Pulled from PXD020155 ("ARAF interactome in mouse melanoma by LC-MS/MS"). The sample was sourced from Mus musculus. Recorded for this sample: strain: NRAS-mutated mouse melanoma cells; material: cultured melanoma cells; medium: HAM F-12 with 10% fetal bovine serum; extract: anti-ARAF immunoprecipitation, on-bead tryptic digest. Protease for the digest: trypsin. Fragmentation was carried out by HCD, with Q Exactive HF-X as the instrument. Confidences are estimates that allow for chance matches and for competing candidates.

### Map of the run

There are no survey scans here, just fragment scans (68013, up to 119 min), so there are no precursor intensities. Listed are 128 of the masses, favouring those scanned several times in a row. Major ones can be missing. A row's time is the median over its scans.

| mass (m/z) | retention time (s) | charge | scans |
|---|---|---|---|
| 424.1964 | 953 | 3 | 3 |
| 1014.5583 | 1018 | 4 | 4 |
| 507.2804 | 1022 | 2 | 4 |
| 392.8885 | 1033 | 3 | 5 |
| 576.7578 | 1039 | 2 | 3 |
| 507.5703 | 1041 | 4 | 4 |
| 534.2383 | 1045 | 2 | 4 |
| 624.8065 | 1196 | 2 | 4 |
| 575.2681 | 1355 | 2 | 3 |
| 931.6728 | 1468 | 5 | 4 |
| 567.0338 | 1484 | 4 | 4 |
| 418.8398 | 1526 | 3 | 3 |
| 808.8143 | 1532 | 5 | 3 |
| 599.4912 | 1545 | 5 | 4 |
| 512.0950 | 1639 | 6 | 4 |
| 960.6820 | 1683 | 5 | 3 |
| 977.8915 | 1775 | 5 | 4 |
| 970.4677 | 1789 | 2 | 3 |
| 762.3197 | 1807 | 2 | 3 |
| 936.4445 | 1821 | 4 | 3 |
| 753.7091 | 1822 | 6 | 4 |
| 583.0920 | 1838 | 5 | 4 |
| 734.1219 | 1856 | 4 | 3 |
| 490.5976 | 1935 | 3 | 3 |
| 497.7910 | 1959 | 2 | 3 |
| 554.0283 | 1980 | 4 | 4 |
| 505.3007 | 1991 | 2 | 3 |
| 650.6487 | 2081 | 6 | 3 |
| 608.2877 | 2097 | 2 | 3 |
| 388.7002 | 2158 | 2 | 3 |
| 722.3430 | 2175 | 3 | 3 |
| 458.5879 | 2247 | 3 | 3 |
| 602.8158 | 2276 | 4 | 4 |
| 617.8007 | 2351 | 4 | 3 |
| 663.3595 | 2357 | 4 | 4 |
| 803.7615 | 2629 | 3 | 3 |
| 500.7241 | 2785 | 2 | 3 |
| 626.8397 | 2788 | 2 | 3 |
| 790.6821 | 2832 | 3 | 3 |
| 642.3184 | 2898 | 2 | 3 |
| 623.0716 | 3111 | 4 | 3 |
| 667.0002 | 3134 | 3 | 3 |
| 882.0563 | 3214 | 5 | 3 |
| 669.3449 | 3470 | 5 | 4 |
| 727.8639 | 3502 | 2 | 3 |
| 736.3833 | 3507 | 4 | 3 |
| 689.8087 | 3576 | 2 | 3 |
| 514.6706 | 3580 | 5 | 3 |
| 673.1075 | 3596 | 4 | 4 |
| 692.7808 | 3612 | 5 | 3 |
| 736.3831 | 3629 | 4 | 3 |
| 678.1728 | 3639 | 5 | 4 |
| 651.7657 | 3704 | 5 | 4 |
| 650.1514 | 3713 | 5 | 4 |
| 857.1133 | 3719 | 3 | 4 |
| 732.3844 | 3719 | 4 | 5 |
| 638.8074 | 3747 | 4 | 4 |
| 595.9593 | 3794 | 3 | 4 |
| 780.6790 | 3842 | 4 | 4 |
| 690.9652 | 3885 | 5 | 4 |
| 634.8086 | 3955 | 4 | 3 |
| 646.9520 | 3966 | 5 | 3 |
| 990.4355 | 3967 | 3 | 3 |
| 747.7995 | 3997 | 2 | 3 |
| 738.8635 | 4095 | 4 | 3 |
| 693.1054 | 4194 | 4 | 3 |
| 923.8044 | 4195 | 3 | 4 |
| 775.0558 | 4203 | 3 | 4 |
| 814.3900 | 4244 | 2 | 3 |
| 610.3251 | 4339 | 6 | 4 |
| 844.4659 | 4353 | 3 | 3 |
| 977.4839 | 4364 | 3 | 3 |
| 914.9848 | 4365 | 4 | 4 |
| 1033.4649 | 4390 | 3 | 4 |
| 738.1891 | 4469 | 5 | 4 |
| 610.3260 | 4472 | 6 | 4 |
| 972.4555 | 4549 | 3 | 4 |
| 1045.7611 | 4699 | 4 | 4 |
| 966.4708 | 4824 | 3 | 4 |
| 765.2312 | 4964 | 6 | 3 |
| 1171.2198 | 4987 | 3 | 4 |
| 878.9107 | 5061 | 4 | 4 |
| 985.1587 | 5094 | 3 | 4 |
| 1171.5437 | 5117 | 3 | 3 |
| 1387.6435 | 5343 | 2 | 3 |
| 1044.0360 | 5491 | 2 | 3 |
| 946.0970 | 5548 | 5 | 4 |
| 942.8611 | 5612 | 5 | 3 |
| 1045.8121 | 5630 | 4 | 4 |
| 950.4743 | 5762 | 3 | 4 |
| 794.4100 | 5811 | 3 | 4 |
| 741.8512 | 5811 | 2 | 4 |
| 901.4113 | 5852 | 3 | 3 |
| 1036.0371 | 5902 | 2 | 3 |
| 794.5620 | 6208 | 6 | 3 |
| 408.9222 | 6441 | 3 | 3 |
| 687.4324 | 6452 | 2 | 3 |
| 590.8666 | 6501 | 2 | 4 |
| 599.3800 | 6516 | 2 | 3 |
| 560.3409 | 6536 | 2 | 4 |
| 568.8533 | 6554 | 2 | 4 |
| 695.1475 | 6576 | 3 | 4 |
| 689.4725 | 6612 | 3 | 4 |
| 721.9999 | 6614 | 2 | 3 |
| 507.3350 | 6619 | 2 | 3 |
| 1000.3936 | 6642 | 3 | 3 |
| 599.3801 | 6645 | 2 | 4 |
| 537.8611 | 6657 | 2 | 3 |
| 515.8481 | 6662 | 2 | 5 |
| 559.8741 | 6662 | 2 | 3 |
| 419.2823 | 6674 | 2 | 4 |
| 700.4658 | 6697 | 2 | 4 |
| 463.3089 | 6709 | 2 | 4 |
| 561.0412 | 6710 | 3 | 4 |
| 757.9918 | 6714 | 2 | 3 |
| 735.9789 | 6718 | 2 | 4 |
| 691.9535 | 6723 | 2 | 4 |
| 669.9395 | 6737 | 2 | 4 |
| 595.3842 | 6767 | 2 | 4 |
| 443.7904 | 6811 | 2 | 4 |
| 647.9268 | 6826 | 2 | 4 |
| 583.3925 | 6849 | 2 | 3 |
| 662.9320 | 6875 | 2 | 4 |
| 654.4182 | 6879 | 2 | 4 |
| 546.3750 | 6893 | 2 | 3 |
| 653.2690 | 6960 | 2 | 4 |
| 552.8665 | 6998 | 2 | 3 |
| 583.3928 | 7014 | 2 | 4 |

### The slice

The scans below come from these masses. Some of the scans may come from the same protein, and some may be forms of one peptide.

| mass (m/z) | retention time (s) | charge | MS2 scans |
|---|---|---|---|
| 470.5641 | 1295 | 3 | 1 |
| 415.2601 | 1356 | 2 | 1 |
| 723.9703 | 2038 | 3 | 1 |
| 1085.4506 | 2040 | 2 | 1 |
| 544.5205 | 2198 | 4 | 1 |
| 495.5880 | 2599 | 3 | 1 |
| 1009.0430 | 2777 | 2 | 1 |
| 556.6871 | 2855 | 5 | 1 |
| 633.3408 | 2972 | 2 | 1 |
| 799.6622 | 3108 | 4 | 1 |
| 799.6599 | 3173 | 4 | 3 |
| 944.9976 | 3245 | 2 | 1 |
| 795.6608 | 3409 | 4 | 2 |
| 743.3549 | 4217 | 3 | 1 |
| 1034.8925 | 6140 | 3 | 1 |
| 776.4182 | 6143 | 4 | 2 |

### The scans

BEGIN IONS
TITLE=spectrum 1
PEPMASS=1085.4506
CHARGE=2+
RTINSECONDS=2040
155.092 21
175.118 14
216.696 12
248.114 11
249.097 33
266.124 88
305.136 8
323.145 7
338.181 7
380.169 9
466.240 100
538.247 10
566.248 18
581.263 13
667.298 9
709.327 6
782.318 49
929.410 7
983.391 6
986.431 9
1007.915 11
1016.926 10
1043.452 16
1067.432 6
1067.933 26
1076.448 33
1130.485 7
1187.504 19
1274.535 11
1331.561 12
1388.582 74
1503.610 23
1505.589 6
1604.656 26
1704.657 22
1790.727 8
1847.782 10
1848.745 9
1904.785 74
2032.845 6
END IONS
Explained peaks: 466.24 = y4 | 266.12 = b2 | 1388.58 = y15 | 1904.79 = y20 | 782.32 = b7 | 1076.45 = p-H2O²⁺ | 249.10 = b2-NH3 | 1604.66 = y17 | 1503.61 = y16 | 1704.66 = b18 | 1187.50 = y12 | 566.25 = b5 | 1043.45 = y10 | 175.12 = y1 | 581.26 = y5 | 1331.56 = y14 | 1274.54 = y13 | 248.11 = b2-H2O | 1007.92 = y21-H2O²⁺ | 1016.93 = y21²⁺ | 538.25 = a5 | 986.43 = y9 | 667.30 = b6 | 380.17 = b4 | 305.14 = b3-H2O | 1790.73 = y18 | 338.18 = y2 | 1130.49 = y11 | 929.41 = y8 | 323.15 = b3 | 2032.85 = y21 | 709.33 = y6 | 983.39 = b10
First choice: HQGGWTDGGSGSGGGYQDGAYR
Reliability: 0.99
From: Protein FAM98A (Fam98a, Q3TJZ6)

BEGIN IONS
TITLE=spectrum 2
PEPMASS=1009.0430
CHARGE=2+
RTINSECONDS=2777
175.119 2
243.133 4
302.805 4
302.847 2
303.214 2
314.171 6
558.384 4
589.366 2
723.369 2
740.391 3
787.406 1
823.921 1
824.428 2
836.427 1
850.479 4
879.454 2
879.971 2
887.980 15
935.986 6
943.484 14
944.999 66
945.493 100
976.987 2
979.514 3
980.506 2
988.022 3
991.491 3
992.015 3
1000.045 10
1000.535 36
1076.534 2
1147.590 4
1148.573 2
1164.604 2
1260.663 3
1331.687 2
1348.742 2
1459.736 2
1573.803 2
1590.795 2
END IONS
Explained peaks: 1000.54 = p-NH3²⁺ | 887.98 = y15²⁺ | 943.48 = y16-H2O²⁺ | 1000.05 = p-H2O²⁺ | 935.99 = b16²⁺ | 314.17 = b3 | 1147.59 = y9-NH3 | 558.38 = y4 | 243.13 = b2 | 850.48 = y6 | 1260.66 = y10-NH3 | 740.39 = b7 | 979.51 = y7 | 303.21 = y2 | 1331.69 = y11-NH3 | 1076.53 = y8-NH3 | 1348.74 = y11 | 1164.60 = y9 | 1573.80 = y13-NH3 | 723.37 = b7-NH3 | 879.45 = y15-NH3²⁺ | 787.41 = y13-NH3²⁺
First choice: IEAINQAIANEYEVRRK
Reliability: 0.99
From: Protein FAM98A (Fam98a, Q3TJZ6)

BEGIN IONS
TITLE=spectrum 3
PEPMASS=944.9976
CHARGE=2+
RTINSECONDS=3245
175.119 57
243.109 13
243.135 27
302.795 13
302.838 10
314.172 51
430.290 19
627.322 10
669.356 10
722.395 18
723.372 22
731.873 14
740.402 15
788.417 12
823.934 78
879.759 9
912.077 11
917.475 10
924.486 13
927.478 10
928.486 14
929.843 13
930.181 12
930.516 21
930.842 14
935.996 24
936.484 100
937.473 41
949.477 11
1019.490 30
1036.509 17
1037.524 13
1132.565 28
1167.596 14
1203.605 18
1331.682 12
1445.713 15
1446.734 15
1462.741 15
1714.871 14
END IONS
Against scan 2, this peptide measures about 128.09 Da lighter. Recurring here: that scan's b2, b3 and b7. Moved by the same mass, divided by the ion's charge: scan 2's y2 to 175.12 (y1 here), y4 to 430.29 (y3 here), y6 to 722.40 (y5 here), y9 to 1036.51 (y8 here), y15²⁺ to 823.93 (y14²⁺ here).
Explained peaks: 936.48 = p-NH3²⁺ | 823.93 = y14²⁺ | 175.12 = y1 | 314.17 = b3 | 1019.49 = y8-NH3 | 1132.57 = y9-NH3 | 243.14 = b2 | 936.00 = p-H2O²⁺ | 723.37 = b7-NH3 | 430.29 = y3 | 722.40 = y5 | 1203.61 = y10-NH3 | 1036.51 = y8 | 1462.74 = y12 | 1445.71 = y12-NH3 | 740.40 = b7 | 1714.87 = b15 | 1167.60 = b11 | 731.87 = y12²⁺ | 243.11 = NQ internal | 788.42 = y13²⁺ | 1331.68 = y11-NH3 | 669.36 = b6
First choice: IEAINQAIANEYEVRR
Reliability: 0.99
From: Protein FAM98A (Fam98a, Q3TJZ6)

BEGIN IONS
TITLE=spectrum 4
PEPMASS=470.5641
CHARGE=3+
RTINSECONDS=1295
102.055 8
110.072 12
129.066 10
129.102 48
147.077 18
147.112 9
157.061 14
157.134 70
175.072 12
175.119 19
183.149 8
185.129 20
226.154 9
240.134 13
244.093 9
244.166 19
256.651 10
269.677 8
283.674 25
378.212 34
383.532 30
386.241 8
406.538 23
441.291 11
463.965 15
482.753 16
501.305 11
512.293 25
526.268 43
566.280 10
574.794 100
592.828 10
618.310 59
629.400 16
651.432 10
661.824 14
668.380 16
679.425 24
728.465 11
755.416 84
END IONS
Explained peaks: 574.79 = y10²⁺ | 618.31 = y11²⁺ | 526.27 = y9²⁺ | 383.53 = y10³⁺ | 175.12 = y1 | 147.08 = a2 | 482.75 = y8²⁺ | 661.82 = y12²⁺ | 157.06 = b2-H2O | 175.07 = b2 | 566.28 = y10-NH3²⁺ | 244.09 = b3-H2O | 102.06 = immonium E
First choice: SSSPSSQREFAAR
Reliability: 0.99
From: Lamina-associated polypeptide 2, isoforms alpha/zeta (Tmpo, Q61033)
Another precursor seems to contribute: VRGGVPLVKEKPK, charge 3, m/z 469.63; its peaks: 147.11 = y1 | 244.17 = y2 | 501.31 = y4 | 629.40 = y5 | 679.43 = b7 | 728.47 = y6

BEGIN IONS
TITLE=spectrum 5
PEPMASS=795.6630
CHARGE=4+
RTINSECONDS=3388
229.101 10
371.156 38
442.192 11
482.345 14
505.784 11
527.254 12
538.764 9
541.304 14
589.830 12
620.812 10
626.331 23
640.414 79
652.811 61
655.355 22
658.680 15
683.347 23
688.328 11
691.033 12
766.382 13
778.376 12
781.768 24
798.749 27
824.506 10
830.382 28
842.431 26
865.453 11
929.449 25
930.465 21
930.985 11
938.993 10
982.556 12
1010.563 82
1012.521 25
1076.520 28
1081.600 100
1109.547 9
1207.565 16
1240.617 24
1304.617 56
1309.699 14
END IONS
Explained peaks: 1081.60 = b10 | 798.75 = b22³⁺ | 842.43 = b23³⁺ | 626.33 = b17³⁺ | 655.36 = y5 | 658.68 = b18³⁺ | 541.30 = b10²⁺ | 691.03 = b19³⁺ | 938.99 = b17²⁺ | 1109.55 = y9
First choice: VLMGRVPDRGGRPNEIEPPPPEMPPWQK
Reliability: 0.60
From: Protein FAM98A (Fam98a, Q3TJZ6) (or a close relative), if the peptide is right

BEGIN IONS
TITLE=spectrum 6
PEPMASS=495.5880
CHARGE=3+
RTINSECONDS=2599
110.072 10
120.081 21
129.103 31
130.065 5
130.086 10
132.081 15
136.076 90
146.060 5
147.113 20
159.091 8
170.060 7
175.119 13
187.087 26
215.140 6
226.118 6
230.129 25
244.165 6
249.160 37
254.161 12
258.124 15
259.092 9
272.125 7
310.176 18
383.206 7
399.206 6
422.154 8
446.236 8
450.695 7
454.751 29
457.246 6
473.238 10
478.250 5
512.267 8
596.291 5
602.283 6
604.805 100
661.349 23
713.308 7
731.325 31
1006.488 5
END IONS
Explained peaks: 604.81 = y10²⁺ | 136.08 = immonium Y | 249.16 = a2 | 454.75 = y7²⁺ | 661.35 = y11²⁺ | 175.12 = y1 | 512.27 = y8²⁺ | 446.24 = y7-NH3²⁺ | 215.14 = TL internal | 596.29 = y10-NH3²⁺ | 1006.49 = y8-NH3
First choice: YLGQDYETLRAR
Reliability: 0.90
From: Calpain-1 catalytic subunit (Capn1, O35350)

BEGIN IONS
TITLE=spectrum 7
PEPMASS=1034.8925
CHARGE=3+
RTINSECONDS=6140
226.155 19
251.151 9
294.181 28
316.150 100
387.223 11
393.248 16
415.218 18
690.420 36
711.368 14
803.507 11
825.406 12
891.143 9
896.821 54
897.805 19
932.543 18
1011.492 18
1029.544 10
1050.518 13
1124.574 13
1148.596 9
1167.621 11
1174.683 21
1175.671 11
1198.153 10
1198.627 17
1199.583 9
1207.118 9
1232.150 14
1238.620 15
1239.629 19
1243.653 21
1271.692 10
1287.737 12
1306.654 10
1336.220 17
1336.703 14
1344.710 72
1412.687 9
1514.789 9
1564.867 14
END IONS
Explained peaks: 316.15 = b3 | 1344.71 = y22²⁺ | 690.42 = y6 | 294.18 = y2 | 1174.68 = y10 | 226.16 = PK internal | 1239.63 = b11 | 932.54 = y8 | 415.22 = b4 | 1336.22 = y22-NH3²⁺ | 393.25 = y3 | 1232.15 = y20²⁺ | 1564.87 = y13 | 711.37 = PKENLE internal | 1167.62 = y19²⁺ | 387.22 = a4 | 803.51 = y7 | 1207.12 = b20²⁺
First choice: SDLVPKENLENWLNYLNKELPTVVFK
Reliability: 0.90
From: Guanine nucleotide-binding protein-like 3 (Gnl3, Q8CI11)

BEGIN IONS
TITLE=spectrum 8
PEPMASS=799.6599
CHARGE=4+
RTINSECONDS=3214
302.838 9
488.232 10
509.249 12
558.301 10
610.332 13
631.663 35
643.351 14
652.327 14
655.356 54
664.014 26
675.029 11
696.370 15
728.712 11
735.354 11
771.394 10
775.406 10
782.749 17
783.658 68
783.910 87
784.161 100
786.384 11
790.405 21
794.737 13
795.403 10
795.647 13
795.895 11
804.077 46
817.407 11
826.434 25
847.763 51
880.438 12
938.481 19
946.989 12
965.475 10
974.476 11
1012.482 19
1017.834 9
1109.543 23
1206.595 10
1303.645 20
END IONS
Explained peaks: 784.16 = p-CH4SO⁴⁺ iso2 | 783.91 = p-CH4SO⁴⁺ iso1 | 783.66 = p-CH4SO⁴⁺ | 655.36 = y5 | 847.76 = b23³⁺ | 804.08 = b22³⁺ | 631.66 = b17³⁺ | 664.01 = b18³⁺ | 1109.54 = y9 | 1303.65 = y11 | 938.48 = b17-NH3²⁺ | 1012.48 = y8 | 696.37 = b19³⁺ | 652.33 = y11²⁺ | 509.25 = PPWQ internal | 946.99 = b17²⁺ | 728.71 = b20³⁺ | 974.48 = b26³⁺ | 786.38 = y6 | 817.41 = b15-NH3²⁺ | 795.40 = p-NH3⁴⁺ | 558.30 = y4 | 1206.60 = y10 | 771.39 = y20³⁺
First choice: VLM[Oxidation]GRVPDRGGRPNEIEPPPPEMPPWQK
Reliability: 0.90
From: Protein FAM98A (Fam98a, Q3TJZ6) (or a close relative)

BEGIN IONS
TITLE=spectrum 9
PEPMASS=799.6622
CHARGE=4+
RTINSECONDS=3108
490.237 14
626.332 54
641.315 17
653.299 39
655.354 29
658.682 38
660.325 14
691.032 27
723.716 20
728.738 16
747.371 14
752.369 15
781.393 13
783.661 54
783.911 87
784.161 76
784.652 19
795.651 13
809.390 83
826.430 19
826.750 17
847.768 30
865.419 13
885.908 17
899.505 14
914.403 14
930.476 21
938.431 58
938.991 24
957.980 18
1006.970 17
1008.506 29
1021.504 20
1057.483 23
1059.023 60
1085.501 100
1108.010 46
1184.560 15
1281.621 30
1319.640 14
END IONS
Explained peaks: 783.91 = p-CH4SO⁴⁺ iso1 | 784.16 = p-CH4SO⁴⁺ iso2 | 783.66 = p-CH4SO⁴⁺ | 626.33 = b17³⁺ | 658.68 = b18³⁺ | 847.77 = b23³⁺ | 655.35 = y5 | 691.03 = b19³⁺ | 938.99 = b17²⁺ | 930.48 = b17-NH3²⁺ | 1319.64 = y11 | 914.40 = y7-NH3 | 660.33 = y11²⁺ | 781.39 = y13²⁺
First choice: VLMGRVPDRGGRPNEIEPPPPEM[Oxidation]PPWQK
Reliability: 0.60
From: Protein FAM98A (Fam98a, Q3TJZ6) (or a close relative), if the peptide is right

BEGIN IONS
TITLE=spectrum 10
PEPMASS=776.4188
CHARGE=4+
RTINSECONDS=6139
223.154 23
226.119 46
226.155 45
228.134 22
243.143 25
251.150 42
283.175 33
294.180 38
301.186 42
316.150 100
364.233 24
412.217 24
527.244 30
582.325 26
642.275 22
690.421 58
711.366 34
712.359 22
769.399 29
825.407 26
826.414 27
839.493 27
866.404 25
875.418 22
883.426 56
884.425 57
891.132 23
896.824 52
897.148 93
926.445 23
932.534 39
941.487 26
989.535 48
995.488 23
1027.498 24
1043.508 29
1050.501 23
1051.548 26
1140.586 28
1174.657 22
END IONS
The same neutral mass as scan 7, at another charge and at about the same time. Recurring here: that scan's b3, y2, y6 and y8.
Explained peaks: 316.15 = b3 | 690.42 = y6 | 896.82 = y22³⁺ | 989.54 = y16²⁺ | 932.53 = y8 | 294.18 = y2 | 711.37 = PKENLE internal | 769.40 = b7 | 839.49 = y14²⁺ | 582.33 = PKENL internal
First choice: SDLVPKENLENWLNYLNKELPTVVFK
Reliability: 0.90
From: Guanine nucleotide-binding protein-like 3 (Gnl3, Q8CI11)

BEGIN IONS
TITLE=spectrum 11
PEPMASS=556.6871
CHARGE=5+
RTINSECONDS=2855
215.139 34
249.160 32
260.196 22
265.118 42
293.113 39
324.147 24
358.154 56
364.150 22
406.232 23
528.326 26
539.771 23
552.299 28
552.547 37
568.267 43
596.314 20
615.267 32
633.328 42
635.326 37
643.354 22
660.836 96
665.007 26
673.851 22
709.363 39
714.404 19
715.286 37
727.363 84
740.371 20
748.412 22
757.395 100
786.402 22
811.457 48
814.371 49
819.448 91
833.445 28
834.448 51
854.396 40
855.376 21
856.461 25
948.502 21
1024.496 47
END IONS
Explained peaks: 660.84 = b12²⁺ | 811.46 = y6 | 1024.50 = b19-H2O²⁺ | 633.33 = y10²⁺ | 709.36 = b13²⁺ | 406.23 = y6²⁺ | 539.77 = b10²⁺ | 596.31 = b11²⁺ | 714.40 = y5
First choice: VPDRGGRPNEIEPPPPEMPPWQKR
Reliability: 0.90
From: Protein FAM98A (Fam98a, Q3TJZ6) (or a close relative)
Another precursor seems to contribute: HWPFM[Oxidation]VVNDAGRPK, charge 3, m/z 557.28; its peaks: 324.15 = b2 | 528.33 = y5 | 568.27 = b4 | 643.35 = y6 | 757.40 = y7 | 814.37 = b6 | 856.46 = y8

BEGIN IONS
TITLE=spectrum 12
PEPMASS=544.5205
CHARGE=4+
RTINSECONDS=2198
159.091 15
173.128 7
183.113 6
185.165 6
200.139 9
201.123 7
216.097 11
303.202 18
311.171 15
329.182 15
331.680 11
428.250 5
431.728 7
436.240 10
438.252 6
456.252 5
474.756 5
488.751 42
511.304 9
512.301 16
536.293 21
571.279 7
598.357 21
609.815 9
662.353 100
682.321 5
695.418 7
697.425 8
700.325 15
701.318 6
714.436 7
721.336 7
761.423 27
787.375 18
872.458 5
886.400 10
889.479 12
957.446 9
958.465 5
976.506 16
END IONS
Explained peaks: 488.75 = b9²⁺ | 536.29 = b4 | 976.51 = b9 | 159.09 = immonium W | 700.33 = y6 | 886.40 = y7 | 609.82 = b11²⁺ | 957.45 = y8 | 200.14 = y2-H2O | 201.12 = y2-NH3 | 571.28 = y5 | 431.73 = b8²⁺ | 721.34 = y13²⁺ | 438.25 = y4-H2O | 682.32 = y6-H2O | 456.25 = y4
First choice: RIEHPTAGNIEAWEDTHAK
Reliability: 0.99
From: Neurofibromin (Nf1, Q04690)

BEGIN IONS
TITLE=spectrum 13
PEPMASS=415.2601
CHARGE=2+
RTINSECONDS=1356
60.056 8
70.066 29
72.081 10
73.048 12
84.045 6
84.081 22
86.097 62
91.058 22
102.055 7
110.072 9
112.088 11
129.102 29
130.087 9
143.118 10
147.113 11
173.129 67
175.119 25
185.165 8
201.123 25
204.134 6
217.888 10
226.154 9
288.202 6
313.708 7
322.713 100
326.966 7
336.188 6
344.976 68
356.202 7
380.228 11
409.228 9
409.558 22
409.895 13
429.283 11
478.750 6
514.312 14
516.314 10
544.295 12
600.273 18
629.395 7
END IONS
Explained peaks: 173.13 = a2 | 86.10 = immonium L/I | 70.07 = immonium P | 129.10 = y1-H2O | 201.12 = b2 | 84.08 = immonium K-NH3 | 147.11 = y1 | 429.28 = y4 | 516.31 = y5 | 130.09 = y1-NH3 | 629.40 = y6 | 204.13 = y2
First choice: SLLSPKGK
Reliability: 0.99
From: Protein FAM98A (Fam98a, Q3TJZ6)

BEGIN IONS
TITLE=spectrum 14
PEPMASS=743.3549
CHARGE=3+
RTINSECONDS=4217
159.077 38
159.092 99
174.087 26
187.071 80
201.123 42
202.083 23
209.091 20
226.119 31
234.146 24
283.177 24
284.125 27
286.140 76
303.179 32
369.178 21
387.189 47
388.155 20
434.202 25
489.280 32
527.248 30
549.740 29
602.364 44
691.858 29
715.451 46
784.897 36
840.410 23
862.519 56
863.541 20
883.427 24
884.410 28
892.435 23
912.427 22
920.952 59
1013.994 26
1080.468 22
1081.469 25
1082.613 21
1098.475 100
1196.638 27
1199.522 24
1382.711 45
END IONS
Explained peaks: 159.09 = immonium W | 187.07 = GE internal | 920.95 = y16²⁺ | 862.52 = y7 | 715.45 = y6 | 1382.71 = y12 | 602.36 = y5 | 159.08 = GE-CO internal | 784.90 = y13²⁺ | 489.28 = y4 | 691.86 = y12²⁺ | 1196.64 = y10 | 1013.99 = y17²⁺ | 174.09 = a2 | 883.43 = y15-H2O²⁺ | 202.08 = b2 | 892.44 = y15²⁺ | 840.41 = y14-NH3²⁺ | 1082.61 = y9
First choice: NSWGSQWGENGYFLIERGK
Reliability: 0.99
From: Pro-cathepsin H (Ctsh, P49935)

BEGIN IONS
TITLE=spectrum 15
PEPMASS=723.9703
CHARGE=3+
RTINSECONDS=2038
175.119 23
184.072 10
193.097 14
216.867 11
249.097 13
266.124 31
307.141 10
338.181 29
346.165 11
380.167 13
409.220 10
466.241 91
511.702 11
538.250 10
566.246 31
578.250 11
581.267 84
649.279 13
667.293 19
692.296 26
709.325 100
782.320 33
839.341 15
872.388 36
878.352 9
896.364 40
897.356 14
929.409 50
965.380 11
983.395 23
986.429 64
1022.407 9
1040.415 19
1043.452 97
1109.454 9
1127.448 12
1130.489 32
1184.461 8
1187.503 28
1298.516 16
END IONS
The same neutral mass as scan 1, in a different charge state and at about the same time. Recurring here: scan 1's y4, y5, y6, y8, y9, y10, y11 and y12.
Explained peaks: 709.33 = y6 | 1043.45 = y10 | 466.24 = y4 | 581.27 = y5 | 986.43 = y9 | 929.41 = y8 | 896.36 = b9 | 872.39 = y7 | 782.32 = b7 | 1130.49 = y11 | 266.12 = b2 | 566.25 = b5 | 338.18 = y2 | 1187.50 = y12 | 692.30 = y6-NH3 | 983.40 = b10 | 175.12 = y1 | 1040.42 = b11 | 667.29 = b6 | 1298.52 = b15 | 839.34 = b8 | 380.17 = b4 | 649.28 = b6-H2O | 249.10 = b2-NH3 | 1127.45 = b12 | 965.38 = b10-H2O | 346.17 = y6-H2O²⁺ | 511.70 = b11-H2O²⁺ | 538.25 = a5 | 409.22 = y3 | 878.35 = b9-H2O | 1022.41 = b11-H2O | 1184.46 = b13
First choice: HQGGWTDGGSGSGGGYQDGAYR
Reliability: 0.99
From: Protein FAM98A (Fam98a, Q3TJZ6)

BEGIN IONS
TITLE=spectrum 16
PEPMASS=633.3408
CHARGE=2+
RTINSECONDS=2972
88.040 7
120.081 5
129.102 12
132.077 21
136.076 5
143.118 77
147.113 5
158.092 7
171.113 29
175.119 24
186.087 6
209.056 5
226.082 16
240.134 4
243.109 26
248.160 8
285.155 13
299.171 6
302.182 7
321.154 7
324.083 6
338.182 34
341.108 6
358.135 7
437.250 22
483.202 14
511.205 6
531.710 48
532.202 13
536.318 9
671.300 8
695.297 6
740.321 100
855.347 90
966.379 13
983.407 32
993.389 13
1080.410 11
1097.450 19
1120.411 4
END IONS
Explained peaks: 129.10 = y1-H2O | 248.16 = y2 | 158.09 = a2 | 88.04 = immonium D | 186.09 = b2 | 299.17 = b3 | 147.11 = y1 | 120.08 = immonium F
First choice: NALLDKFTDTK
Reliability: 0.90
From: KAT8 regulatory NSL complex subunit 1-like protein (Kansl1l, Q5DTI6)

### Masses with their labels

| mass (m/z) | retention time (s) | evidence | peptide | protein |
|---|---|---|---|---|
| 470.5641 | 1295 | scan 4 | SSSPSSQREFAAR | Tmpo |
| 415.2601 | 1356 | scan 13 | SLLSPKGK | Fam98a |
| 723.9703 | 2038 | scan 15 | HQGGWTDGGSGSGGGYQDGAYR | Fam98a |
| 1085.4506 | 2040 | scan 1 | HQGGWTDGGSGSGGGYQDGAYR | Fam98a |
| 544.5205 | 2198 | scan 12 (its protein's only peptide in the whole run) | RIEHPTAGNIEAWEDTHAK | Nf1 (rests on one peptide) |
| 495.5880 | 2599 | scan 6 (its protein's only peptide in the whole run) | YLGQDYETLRAR | Capn1 (rests on one peptide) |
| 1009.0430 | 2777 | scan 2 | IEAINQAIANEYEVRRK | Fam98a |
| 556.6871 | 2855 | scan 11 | VPDRGGRPNEIEPPPPEMPPWQKR | Fam98a (or a close relative) |
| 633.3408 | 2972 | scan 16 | NALLDKFTDTK | Kansl1l |
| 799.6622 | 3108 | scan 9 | VLMGRVPDRGGRPNEIEPPPPEM[Oxidation]PPWQK (uncertain) | Fam98a (or a close relative), if the peptide is right |
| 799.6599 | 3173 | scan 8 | VLM[Oxidation]GRVPDRGGRPNEIEPPPPEMPPWQK | Fam98a (or a close relative) |
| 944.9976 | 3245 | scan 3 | IEAINQAIANEYEVRR | Fam98a |
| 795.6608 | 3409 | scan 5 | VLMGRVPDRGGRPNEIEPPPPEMPPWQK (uncertain) | Fam98a (or a close relative), if the peptide is right |
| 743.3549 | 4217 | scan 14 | NSWGSQWGENGYFLIERGK | Ctsh |
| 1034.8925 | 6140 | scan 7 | SDLVPKENLENWLNYLNKELPTVVFK | Gnl3 |
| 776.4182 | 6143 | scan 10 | SDLVPKENLENWLNYLNKELPTVVFK | Gnl3 |

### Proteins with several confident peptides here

- Scans 1, 2, 3, 8, 11, 13 and 15: 6 peptides of Protein FAM98A (Fam98a, Q3TJZ6). These scans cover residues 204-220, 255-262, 297-325 and 378-399 of its 515 residues. 2 of the peptides could also come from a close relative. Scans 5 and 9 may belong here too.